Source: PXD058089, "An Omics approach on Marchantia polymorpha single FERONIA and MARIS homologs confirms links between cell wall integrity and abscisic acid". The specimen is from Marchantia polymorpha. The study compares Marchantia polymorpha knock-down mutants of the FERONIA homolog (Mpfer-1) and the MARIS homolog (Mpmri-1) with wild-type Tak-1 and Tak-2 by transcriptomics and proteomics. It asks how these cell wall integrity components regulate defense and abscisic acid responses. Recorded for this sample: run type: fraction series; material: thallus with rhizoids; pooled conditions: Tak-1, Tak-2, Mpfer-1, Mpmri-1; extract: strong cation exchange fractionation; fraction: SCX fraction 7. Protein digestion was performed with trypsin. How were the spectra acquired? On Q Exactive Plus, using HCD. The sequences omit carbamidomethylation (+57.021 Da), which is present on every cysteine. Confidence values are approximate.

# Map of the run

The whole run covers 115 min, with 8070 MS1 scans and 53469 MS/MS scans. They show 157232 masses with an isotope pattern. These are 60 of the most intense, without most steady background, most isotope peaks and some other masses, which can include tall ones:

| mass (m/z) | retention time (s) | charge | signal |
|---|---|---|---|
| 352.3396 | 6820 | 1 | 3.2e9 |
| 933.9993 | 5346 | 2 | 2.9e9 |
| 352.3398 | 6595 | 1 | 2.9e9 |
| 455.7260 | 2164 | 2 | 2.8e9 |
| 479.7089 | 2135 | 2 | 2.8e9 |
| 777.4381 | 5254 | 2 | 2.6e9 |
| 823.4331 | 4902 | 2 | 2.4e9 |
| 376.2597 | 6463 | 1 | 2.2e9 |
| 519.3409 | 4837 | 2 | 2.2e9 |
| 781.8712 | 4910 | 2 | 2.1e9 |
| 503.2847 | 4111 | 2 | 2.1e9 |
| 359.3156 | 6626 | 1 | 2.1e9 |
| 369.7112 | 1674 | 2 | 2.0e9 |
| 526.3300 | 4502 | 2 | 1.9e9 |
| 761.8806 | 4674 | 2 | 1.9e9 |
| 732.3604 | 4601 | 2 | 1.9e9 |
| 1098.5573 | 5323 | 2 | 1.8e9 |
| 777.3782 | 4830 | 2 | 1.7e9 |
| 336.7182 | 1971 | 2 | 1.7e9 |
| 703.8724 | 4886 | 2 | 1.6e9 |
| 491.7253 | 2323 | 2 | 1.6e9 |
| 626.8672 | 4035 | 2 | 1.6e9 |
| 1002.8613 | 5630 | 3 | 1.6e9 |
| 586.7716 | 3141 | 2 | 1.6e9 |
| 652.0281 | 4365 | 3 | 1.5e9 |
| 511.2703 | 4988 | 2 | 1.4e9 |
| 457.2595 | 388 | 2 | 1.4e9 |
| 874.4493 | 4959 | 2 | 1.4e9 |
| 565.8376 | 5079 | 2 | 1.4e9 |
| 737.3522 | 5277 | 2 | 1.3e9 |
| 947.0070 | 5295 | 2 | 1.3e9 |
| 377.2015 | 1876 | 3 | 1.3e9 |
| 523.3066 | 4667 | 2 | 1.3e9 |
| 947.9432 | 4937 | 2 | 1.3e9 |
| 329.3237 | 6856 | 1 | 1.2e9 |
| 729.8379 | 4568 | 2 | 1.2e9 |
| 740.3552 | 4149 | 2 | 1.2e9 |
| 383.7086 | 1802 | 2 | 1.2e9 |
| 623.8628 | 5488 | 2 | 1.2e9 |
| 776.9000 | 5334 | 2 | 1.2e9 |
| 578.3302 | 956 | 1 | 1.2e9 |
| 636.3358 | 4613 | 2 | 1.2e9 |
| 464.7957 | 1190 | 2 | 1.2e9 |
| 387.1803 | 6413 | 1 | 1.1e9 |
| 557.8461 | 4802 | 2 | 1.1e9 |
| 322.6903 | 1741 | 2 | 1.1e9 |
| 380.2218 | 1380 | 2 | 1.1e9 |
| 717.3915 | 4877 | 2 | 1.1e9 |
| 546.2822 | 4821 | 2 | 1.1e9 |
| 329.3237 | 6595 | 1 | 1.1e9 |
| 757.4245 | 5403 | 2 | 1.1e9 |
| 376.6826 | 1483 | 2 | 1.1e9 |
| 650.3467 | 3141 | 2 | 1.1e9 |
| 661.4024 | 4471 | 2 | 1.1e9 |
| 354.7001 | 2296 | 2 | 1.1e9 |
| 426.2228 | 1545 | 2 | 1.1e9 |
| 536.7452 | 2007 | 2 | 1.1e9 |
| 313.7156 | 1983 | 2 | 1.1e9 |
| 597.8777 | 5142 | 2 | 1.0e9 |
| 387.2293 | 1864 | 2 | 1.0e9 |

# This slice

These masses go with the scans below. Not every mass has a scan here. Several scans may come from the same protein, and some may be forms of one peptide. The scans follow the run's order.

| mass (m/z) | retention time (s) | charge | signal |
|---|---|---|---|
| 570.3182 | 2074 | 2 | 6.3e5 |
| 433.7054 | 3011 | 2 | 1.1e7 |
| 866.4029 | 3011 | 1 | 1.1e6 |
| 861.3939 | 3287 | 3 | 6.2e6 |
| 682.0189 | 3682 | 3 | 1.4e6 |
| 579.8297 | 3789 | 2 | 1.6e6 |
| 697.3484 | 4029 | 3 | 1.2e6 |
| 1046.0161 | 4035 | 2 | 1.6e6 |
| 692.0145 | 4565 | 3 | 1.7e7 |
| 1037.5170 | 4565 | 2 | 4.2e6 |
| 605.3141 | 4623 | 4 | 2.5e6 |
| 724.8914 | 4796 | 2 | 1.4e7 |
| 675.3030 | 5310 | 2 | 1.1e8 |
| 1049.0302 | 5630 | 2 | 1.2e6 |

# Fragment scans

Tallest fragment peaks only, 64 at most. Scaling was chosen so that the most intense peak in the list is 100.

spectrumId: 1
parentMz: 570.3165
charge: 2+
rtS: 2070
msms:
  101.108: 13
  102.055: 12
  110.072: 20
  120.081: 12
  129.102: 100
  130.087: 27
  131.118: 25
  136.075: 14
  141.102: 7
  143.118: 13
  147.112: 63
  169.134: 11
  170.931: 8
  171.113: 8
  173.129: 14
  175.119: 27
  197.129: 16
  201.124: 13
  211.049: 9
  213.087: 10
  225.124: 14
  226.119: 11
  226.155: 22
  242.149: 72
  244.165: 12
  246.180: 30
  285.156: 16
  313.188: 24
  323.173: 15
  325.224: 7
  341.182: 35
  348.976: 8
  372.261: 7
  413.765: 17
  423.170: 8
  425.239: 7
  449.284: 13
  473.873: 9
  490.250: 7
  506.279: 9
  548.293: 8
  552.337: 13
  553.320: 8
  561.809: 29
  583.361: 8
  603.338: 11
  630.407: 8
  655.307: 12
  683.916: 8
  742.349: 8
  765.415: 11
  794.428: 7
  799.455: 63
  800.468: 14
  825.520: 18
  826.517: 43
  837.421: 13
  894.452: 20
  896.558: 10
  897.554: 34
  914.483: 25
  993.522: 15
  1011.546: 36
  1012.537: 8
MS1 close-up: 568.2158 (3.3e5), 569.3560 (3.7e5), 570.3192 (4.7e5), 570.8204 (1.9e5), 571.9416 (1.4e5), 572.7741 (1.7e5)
Annotation: 147.112 (y1); 246.180 (y2); 490.250 (y4); 603.338 (y5); 799.455 (y7); 914.483 (y8); 1011.546 (y9); 506.279 (y9++); 226.155 (b2); 341.182 (b3); 765.415 (b7); 894.452 (b8); 993.522 (b9); 129.102 (y1-H2O); 130.087 (y1-NH3); 323.173 (b3-H2O); 101.108 (a1); 313.188 (a3); 561.809 (precursor-NH3++); 425.239 (DPVI internal); 102.055 (immonium E)
Rank 1: KPDPVIDEVK - very high
From: Peptidase S54 rhomboid domain-containing protein (AXG93_3911s1170, A0A176W4P3)

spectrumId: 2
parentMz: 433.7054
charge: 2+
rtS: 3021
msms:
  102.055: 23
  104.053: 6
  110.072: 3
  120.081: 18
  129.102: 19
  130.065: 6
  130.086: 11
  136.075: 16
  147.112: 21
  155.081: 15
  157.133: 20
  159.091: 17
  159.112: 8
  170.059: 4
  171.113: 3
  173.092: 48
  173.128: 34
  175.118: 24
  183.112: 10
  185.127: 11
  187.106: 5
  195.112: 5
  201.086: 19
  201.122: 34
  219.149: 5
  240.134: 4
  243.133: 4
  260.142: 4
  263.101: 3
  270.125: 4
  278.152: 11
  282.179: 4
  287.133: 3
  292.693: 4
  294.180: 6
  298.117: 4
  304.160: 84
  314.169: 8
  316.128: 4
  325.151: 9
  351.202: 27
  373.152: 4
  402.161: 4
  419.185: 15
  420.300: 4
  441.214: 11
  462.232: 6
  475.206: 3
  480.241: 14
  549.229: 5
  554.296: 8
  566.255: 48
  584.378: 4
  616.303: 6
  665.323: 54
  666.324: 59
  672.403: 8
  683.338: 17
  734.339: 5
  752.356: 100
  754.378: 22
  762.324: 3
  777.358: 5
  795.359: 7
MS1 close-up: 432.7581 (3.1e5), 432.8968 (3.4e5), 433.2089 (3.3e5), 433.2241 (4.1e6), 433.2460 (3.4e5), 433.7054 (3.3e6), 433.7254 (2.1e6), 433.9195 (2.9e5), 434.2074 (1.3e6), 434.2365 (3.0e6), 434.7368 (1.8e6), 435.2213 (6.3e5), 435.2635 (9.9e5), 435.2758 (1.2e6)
Annotation: 147.112 (y1); 294.180 (y2); 351.202 (y3); 480.241 (y4); 666.324 (y5); 795.359 (y6); 201.086 (b2); 129.102 (y1-H2O); 130.086 (y1-NH3); 462.232 (y4-H2O); 325.151 (y5-NH3++); 777.358 (y6-H2O); 173.092 (a2); 373.152 (WEG internal); 102.055 (immonium E); 120.081 (immonium F); 159.091 (immonium W)
Rank 1: AEWEGFK - very high
From: allantoinase (Mp_7g09530, A0AAF6BXT4)
Probably co-isolated: LAELYMK, 2+, precursor 434.24. Ions: 185.127 (b2); 278.152 (y2); 314.169 (b3); 441.214 (y3); 554.296 (y4); 683.338 (y5); 754.378 (y6)

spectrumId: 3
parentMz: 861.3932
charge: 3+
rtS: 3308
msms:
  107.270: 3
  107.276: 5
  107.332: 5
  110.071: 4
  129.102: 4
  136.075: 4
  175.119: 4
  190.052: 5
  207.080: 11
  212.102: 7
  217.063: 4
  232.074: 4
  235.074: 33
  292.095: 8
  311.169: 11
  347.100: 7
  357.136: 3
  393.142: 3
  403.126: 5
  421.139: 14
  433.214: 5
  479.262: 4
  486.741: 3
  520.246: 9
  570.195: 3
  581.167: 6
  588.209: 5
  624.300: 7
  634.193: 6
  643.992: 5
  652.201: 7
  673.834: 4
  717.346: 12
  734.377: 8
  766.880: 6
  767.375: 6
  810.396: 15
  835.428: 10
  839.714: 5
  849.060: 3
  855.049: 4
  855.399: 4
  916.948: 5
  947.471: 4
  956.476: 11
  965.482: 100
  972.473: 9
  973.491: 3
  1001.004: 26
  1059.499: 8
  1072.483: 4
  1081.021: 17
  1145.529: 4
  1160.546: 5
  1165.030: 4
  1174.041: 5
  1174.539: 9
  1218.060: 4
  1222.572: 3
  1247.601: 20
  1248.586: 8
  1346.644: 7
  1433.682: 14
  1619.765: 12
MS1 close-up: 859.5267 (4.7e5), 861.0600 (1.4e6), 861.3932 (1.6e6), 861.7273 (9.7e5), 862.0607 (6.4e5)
Annotation: -
Rank 1: no confident match

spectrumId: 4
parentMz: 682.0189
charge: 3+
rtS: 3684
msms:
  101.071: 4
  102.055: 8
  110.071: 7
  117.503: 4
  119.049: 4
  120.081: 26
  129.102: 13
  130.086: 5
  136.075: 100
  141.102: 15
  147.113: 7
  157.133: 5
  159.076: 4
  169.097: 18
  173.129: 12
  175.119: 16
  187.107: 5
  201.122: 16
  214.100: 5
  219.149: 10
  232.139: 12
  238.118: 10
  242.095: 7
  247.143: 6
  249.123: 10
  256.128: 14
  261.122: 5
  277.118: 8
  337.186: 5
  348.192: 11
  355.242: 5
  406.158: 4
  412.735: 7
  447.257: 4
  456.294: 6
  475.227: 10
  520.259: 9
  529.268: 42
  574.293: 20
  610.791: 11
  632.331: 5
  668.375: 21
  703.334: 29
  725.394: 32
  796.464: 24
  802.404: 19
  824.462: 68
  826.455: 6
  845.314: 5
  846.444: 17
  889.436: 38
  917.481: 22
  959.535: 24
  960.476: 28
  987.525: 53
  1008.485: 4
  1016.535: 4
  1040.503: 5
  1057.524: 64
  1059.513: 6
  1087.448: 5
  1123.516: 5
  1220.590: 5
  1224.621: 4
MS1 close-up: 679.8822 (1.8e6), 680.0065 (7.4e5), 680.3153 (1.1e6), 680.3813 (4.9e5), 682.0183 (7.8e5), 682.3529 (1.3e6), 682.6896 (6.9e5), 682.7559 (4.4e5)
Annotation: 175.119 (y1); 232.139 (y2); 475.227 (y4); 238.118 (y4++); 574.293 (y5); 703.334 (y6); 802.404 (y7); 889.436 (y8); 960.476 (y9); 1057.524 (y10); 529.268 (y10++); 1220.590 (y11); 355.242 (b3); 456.294 (b4); 668.375 (b6); 725.394 (b7); 824.462 (b8); 412.735 (b8++); 987.525 (b9); 1040.503 (y10-NH3); 520.259 (y10-H2O++); 120.081 (b2-NH3++); 796.464 (a8); 959.535 (a9); 141.102 (PA-CO internal); 159.076 (AS internal); 169.097 (PA internal); 173.129 (VT-CO internal); 187.107 (SV internal); 201.122 (VT internal); 256.128 (PAS internal); 261.122 (YP internal); 102.055 (immonium E); 136.075 (immonium Y)
Rank 1: RVVTPN[Deamidated]GVYPASVEVNEGR - very high
From: allantoinase (Mp_7g09530, A0AAF6BXT4)

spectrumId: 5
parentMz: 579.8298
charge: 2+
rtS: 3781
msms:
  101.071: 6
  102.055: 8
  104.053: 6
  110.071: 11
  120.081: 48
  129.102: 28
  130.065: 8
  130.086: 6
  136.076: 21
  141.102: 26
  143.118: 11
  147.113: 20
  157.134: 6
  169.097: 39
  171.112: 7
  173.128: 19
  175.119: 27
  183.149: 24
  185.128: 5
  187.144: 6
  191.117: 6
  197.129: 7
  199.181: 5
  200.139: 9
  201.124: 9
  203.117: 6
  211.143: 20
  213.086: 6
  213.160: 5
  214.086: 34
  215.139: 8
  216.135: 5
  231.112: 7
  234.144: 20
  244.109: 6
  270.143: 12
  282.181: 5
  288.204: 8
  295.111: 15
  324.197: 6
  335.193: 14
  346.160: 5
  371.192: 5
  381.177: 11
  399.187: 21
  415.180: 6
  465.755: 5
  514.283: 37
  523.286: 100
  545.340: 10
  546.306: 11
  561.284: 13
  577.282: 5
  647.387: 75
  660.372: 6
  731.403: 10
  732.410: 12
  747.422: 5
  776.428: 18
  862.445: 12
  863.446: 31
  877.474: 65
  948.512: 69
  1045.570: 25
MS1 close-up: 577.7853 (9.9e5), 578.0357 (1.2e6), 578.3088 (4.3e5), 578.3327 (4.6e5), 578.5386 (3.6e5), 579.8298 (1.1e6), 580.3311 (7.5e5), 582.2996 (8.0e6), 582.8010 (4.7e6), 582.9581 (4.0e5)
Annotation: 175.119 (y1); 288.204 (y2); 647.387 (y5); 324.197 (y5++); 776.428 (y6); 877.474 (y7); 948.512 (y8); 1045.570 (y9); 523.286 (y9++); 211.143 (b2); 282.181 (b3); 465.755 (y8-H2O++); 514.283 (y9-H2O++); 183.149 (a2); 141.102 (PA-CO internal); 169.097 (PA internal); 213.160 (VL internal); 270.143 (PAT internal); 399.187 (PATE internal); 102.055 (immonium E); 136.076 (immonium Y)
Rank 1: IPATEPYVLR - very high
From: Actin-related protein 8 (MARPO_0028s0034, A0A2R6X9F1)

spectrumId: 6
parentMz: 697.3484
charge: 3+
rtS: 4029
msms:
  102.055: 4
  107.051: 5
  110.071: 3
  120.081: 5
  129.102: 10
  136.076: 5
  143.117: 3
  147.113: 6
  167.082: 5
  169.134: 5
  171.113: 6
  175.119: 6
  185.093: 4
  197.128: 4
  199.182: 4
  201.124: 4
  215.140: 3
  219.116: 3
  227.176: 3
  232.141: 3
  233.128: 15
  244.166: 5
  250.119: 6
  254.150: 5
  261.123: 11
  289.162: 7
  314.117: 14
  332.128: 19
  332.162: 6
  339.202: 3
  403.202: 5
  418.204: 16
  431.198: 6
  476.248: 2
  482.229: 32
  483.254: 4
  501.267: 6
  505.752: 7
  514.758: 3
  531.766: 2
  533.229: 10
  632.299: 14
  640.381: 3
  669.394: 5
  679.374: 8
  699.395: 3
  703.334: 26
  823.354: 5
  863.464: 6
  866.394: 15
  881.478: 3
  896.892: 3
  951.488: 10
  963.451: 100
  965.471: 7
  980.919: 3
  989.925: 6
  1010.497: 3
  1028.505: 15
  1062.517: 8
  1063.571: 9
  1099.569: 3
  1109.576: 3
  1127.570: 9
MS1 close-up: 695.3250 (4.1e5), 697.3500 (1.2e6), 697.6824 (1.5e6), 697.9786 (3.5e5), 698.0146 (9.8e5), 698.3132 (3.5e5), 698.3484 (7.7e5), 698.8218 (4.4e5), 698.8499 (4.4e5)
Annotation: 175.119 (y1); 232.141 (y2); 289.162 (y3); 418.204 (y4); 533.229 (y5); 632.299 (y6); 703.334 (y7); 866.394 (y8); 963.451 (y9); 482.229 (y9++); 1062.517 (y10); 531.766 (y10++); 501.267 (b5); 881.478 (b9); 1028.505 (b10); 514.758 (b10++); 1127.570 (b11); 339.202 (b3-H2O); 483.254 (b5-H2O); 679.374 (b7-H2O); 863.464 (b9-H2O); 1010.497 (b10-H2O); 505.752 (b10-H2O++); 1063.571 (b11-CH4SO); 1109.576 (b11-H2O); 143.117 (AV-CO internal); 167.082 (SP-H2O internal); 169.134 (PV-CO internal); 171.113 (AV internal); 185.093 (SP internal); 197.128 (PV internal); 233.128 (PY-CO internal); 261.123 (PY internal); 314.117 (PSM[Oxidation]-H2O internal); 332.128 (PSM[Oxidation] internal); 332.162 (PYA internal); 431.198 (VPSM[Oxidation] internal); 102.055 (immonium E); 136.076 (immonium Y)
Rank 1: KLDGSPVPSM[Oxidation]VPYAVDEGGR - very high
From: DUF2470 domain-containing protein (Mp_4g17980, A0AAF6BB14)

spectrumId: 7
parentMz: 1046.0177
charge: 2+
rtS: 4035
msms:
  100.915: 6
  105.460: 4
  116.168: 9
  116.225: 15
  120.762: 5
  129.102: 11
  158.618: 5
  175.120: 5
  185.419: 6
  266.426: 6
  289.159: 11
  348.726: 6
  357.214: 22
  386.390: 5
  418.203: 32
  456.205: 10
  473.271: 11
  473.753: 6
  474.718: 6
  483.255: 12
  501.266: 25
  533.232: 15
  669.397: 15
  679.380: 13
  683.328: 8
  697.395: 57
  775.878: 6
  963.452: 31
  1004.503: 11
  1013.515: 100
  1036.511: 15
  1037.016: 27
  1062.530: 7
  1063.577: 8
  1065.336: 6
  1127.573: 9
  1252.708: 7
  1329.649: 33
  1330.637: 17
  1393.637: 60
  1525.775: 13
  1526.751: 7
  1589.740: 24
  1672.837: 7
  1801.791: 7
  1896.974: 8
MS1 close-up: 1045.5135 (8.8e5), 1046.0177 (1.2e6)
Annotation: 175.120 (y1); 289.159 (y3); 418.203 (y4); 533.232 (y5); 963.452 (y9); 1062.530 (y10); 1393.637 (y13); 1589.740 (y15); 357.214 (b3); 501.266 (b5); 697.395 (b7); 1127.573 (b11); 1672.837 (b16); 1329.649 (y13-CH4SO); 483.255 (b5-H2O); 679.380 (b7-H2O); 1063.577 (b11-CH4SO); 473.271 (a5); 669.397 (a7); 1013.515 (precursor-CH4SO++); 1036.511 (precursor-H2O++); 1037.016 (precursor-NH3++)
Rank 1: KLDGSPVPSM[Oxidation]VPYAVDEGGR with an M+1 precursor - high
From: DUF2470 domain-containing protein (Mp_4g17980, A0AAF6BB14)

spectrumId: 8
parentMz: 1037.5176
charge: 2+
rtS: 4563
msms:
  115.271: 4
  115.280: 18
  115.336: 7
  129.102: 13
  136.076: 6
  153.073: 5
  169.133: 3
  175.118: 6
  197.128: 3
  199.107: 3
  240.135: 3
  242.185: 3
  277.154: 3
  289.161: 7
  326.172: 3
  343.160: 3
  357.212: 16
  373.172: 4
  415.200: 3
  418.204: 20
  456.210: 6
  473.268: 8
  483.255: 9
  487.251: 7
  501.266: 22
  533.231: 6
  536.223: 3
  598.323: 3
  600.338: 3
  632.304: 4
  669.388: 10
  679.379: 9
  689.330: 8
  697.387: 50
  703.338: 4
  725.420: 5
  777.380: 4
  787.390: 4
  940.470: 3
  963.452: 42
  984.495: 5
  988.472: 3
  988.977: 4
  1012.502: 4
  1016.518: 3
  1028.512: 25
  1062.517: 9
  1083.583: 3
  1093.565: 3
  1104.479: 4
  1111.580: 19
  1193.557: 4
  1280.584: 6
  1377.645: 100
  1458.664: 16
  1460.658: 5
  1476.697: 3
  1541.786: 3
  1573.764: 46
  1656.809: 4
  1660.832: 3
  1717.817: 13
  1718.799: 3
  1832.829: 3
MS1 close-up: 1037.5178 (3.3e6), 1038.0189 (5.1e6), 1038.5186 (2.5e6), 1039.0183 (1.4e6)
Against scan 6, the neutral mass is about 16.00 Da lighter. Recurring here: that scan's y1, y3, y4, y5, y6, y7, y9 and y10. Moved by the same mass: that scan's b10 to 1012.502, b11 to 1111.580.
Annotation: 175.118 (y1); 289.161 (y3); 418.204 (y4); 533.231 (y5); 632.304 (y6); 703.338 (y7); 963.452 (y9); 1062.517 (y10); 1193.557 (y11); 1280.584 (y12); 1377.645 (y13); 689.330 (y13++); 1476.697 (y14); 1573.764 (y15); 787.390 (y15++); 1717.817 (y17); 1832.829 (y18); 242.185 (b2); 357.212 (b3); 501.266 (b5); 598.323 (b6); 697.387 (b7); 1012.502 (b10); 1111.580 (b11); 1541.786 (b15); 1656.809 (b16); 483.255 (b5-H2O); 679.379 (b7-H2O); 1093.565 (b11-H2O); 473.268 (a5); 669.388 (a7); 1083.583 (a11); 1028.512 (precursor-H2O++); 169.133 (PV-CO internal); 197.128 (PV internal); 373.172 (LDGS internal); 415.200 (VPSM internal); 136.076 (immonium Y)
Rank 1: KLDGSPVPSMVPYAVDEGGR - very high
From: DUF2470 domain-containing protein (Mp_4g17980, A0AAF6BB14)

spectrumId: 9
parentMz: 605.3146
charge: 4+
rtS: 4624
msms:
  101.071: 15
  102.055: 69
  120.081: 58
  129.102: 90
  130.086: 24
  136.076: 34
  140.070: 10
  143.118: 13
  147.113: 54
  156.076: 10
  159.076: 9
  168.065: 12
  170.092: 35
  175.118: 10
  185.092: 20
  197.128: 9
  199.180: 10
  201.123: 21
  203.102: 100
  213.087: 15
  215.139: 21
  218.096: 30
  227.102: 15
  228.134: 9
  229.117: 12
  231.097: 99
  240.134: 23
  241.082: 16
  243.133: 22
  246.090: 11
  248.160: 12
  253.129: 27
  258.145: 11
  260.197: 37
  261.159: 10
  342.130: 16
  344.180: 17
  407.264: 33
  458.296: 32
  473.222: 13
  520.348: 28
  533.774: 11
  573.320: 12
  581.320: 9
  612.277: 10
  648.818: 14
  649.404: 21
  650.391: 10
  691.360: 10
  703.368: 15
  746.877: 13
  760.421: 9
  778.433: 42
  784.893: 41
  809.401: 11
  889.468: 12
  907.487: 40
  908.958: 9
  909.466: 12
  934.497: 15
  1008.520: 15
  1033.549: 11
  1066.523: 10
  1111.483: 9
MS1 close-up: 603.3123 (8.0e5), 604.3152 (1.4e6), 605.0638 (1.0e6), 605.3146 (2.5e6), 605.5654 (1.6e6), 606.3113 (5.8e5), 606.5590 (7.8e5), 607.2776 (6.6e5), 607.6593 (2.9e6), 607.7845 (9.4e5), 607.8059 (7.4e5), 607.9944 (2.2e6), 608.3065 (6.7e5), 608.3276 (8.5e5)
Annotation: 147.113 (y1); 260.197 (y2); 407.264 (y3); 520.348 (y4); 778.433 (y6); 1008.520 (y8); 908.958 (y15++); 231.097 (b2); 344.180 (b3); 473.222 (b4); 648.818 (b11++); 129.102 (y1-H2O); 130.086 (y1-NH3); 760.421 (y6-H2O); 889.468 (y7-H2O); 213.087 (b2-H2O); 809.401 (b7-H2O); 746.877 (b13-H2O++); 203.102 (a2); 197.128 (LT-H2O internal); 201.123 (DL-CO internal); 215.139 (LT internal); 227.102 (PE internal); 229.117 (DL internal); 240.134 (EK-H2O internal); 243.133 (EL internal); 258.145 (EK internal); 261.159 (LF internal); 342.130 (PED internal); 102.055 (immonium E); 120.081 (immonium F); 909.466 (y15++ isotope)
Rank 1: TELEKPEKPEDLTEEELFLK with an M+1 precursor - very high
From: Peptidase S54 rhomboid domain-containing protein (AXG93_3911s1170, A0A176W4P3)

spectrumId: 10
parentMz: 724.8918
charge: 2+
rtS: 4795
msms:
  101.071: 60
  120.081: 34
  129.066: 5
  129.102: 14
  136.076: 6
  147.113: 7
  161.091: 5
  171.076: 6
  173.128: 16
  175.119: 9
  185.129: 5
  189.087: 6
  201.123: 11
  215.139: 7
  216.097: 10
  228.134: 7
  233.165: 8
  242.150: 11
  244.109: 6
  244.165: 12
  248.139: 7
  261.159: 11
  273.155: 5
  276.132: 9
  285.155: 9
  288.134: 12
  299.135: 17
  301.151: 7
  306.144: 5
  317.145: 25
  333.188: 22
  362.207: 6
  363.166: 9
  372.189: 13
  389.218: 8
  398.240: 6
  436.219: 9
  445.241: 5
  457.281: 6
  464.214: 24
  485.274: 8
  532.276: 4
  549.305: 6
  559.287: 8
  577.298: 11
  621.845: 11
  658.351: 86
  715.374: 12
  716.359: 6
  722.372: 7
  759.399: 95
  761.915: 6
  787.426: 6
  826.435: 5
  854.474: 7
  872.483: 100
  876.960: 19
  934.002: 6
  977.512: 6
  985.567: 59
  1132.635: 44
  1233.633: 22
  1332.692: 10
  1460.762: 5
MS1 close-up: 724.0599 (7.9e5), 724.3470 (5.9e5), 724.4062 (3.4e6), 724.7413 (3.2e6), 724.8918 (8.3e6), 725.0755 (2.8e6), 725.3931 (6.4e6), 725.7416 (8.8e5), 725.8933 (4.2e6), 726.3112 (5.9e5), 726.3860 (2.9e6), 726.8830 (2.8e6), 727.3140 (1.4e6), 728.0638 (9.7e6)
Annotation: 175.119 (y1); 333.188 (y3); 658.351 (y6); 759.399 (y7); 872.483 (y8); 985.567 (y9); 1132.635 (y10); 189.087 (b2); 317.145 (b3); 464.214 (b4); 577.298 (b5); 854.474 (y8-H2O); 621.845 (y11-H2O++); 171.076 (b2-H2O); 299.135 (b3-H2O); 559.287 (b5-H2O); 161.091 (a2); 436.219 (a4); 549.305 (a5); 215.139 (LT internal); 216.097 (SQ internal); 233.165 (FL-CO internal); 248.139 (QF-CO internal); 261.159 (FL internal); 276.132 (QF internal); 363.166 (SQF internal); 389.218 (QFL internal); 101.071 (immonium Q); 120.081 (immonium F)
Rank 1: TSQFLLTPIDASR - very high
From: Uncharacterized protein (AXG93_4620s1150, A0A176VY70)
Probably co-isolated: LSGGVAIIQVGAQTETELKEK, 3+, precursor 724.40. Ions: 147.113 (y1); 201.123 (b2); 485.274 (b6); 977.512 (y8); 1233.633 (y11); 1332.692 (y12); 1460.762 (y13)

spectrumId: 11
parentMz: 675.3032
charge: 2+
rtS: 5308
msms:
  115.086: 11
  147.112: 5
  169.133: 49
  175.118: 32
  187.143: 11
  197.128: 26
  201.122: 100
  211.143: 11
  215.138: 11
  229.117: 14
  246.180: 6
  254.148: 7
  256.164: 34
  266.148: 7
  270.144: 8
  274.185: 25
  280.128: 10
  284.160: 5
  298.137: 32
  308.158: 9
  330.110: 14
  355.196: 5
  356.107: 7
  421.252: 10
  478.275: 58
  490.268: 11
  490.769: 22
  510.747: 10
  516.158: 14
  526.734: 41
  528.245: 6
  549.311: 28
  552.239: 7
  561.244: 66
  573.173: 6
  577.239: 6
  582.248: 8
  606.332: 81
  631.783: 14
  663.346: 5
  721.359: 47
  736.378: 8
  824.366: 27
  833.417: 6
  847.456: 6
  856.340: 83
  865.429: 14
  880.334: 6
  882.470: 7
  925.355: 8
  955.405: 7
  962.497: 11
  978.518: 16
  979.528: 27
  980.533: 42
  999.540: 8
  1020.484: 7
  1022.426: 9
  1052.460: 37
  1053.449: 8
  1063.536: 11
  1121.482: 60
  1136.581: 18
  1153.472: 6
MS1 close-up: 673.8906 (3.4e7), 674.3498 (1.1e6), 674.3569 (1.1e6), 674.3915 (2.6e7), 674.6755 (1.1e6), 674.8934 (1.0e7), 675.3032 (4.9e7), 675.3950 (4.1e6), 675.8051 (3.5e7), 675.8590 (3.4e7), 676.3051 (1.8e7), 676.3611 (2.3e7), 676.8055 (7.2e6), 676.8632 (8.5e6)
Annotation: -
Rank 1: no peptide assigned

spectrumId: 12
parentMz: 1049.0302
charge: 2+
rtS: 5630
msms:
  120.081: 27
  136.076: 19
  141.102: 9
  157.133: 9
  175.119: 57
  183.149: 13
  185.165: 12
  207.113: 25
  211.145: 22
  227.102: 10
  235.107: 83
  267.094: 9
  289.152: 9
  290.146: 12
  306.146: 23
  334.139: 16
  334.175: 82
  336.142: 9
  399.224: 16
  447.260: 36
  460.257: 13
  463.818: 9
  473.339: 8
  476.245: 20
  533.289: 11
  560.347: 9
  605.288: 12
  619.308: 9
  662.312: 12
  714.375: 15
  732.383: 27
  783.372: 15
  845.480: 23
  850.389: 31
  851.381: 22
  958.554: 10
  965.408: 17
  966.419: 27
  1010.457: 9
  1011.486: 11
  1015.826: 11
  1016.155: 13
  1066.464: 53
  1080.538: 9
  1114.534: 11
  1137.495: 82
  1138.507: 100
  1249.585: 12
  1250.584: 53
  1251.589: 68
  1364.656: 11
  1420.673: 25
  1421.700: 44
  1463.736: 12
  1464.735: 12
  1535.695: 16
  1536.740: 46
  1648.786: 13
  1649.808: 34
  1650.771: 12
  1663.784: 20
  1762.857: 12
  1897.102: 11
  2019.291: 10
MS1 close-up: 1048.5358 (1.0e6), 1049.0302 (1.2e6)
Annotation: 175.119 (y1); 290.146 (y2); 476.245 (y4); 605.288 (y5); 662.312 (y6); 850.389 (y8); 965.408 (y9); 1066.464 (y10); 1137.495 (y11); 1250.584 (y12); 1420.673 (y14); 1535.695 (y15); 1648.786 (y16); 235.107 (b2); 334.175 (b3); 447.260 (b4); 560.347 (b5); 732.383 (b7); 845.480 (b8); 958.554 (b9); 714.375 (b7-H2O); 207.113 (a2); 399.224 (ILDG internal); 120.081 (immonium F); 966.419 (y9 isotope); 1138.507 (y11 isotope); 1251.589 (y12 isotope)
Rank 1: SFVILDGLLATDSTGESVDR with an M+2 precursor - very high
From: Uncharacterized protein (AXG93_4620s1150, A0A176VY70)

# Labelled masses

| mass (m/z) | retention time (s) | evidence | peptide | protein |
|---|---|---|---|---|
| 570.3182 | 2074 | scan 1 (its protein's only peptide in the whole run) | KPDPVIDEVK | Peptidase S54 rhomboid domain-containing protein (A0A176W4P3) (rests on one peptide) |
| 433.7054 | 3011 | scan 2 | AEWEGFK | allantoinase (A0AAF6BXT4) |
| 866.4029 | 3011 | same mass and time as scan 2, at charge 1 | AEWEGFK | allantoinase (A0AAF6BXT4) |
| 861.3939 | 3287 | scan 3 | unknown | - |
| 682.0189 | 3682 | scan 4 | RVVTPN[Deamidated]GVYPASVEVNEGR | allantoinase (A0AAF6BXT4) |
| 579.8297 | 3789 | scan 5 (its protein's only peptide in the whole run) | IPATEPYVLR | Actin-related protein 8 (A0A2R6X9F1) (rests on one peptide) |
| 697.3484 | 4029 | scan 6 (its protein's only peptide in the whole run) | KLDGSPVPSM[Oxidation]VPYAVDEGGR | DUF2470 domain-containing protein (A0AAF6BB14) (rests on one peptide) |
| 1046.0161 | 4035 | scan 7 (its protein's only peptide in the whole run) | KLDGSPVPSM[Oxidation]VPYAVDEGGR with an M+1 precursor | DUF2470 domain-containing protein (A0AAF6BB14) (rests on one peptide) |
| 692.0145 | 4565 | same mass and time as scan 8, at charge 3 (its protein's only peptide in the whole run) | KLDGSPVPSMVPYAVDEGGR | DUF2470 domain-containing protein (A0AAF6BB14) (rests on one peptide) |
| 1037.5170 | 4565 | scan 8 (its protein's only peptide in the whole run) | KLDGSPVPSMVPYAVDEGGR | DUF2470 domain-containing protein (A0AAF6BB14) (rests on one peptide) |
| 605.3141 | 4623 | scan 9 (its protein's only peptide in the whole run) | TELEKPEKPEDLTEEELFLK with an M+1 precursor | Peptidase S54 rhomboid domain-containing protein (A0A176W4P3) (rests on one peptide) |
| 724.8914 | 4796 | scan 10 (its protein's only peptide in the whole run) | TSQFLLTPIDASR | Uncharacterized protein (A0A176VY70) (rests on one peptide) |
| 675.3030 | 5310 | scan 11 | unknown | - |
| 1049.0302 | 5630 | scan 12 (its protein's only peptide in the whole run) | SFVILDGLLATDSTGESVDR with an M+2 precursor | Uncharacterized protein (A0A176VY70) (rests on one peptide) |

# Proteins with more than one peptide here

- Scans 1 and 9: 2 peptides of Peptidase S54 rhomboid domain-containing protein (AXG93_3911s1170, A0A176W4P3). These scans cover residues 226-255 of its 567 residues.
- Scans 2 and 4: 2 peptides of allantoinase (Mp_7g09530, A0AAF6BXT4). These scans cover residues 55-73 and 118-124 of its 516 residues.
- Scans 10 and 12: 2 peptides of Uncharacterized protein (AXG93_4620s1150, A0A176VY70). These scans cover residues 97-109 and 196-215 of its 247 residues.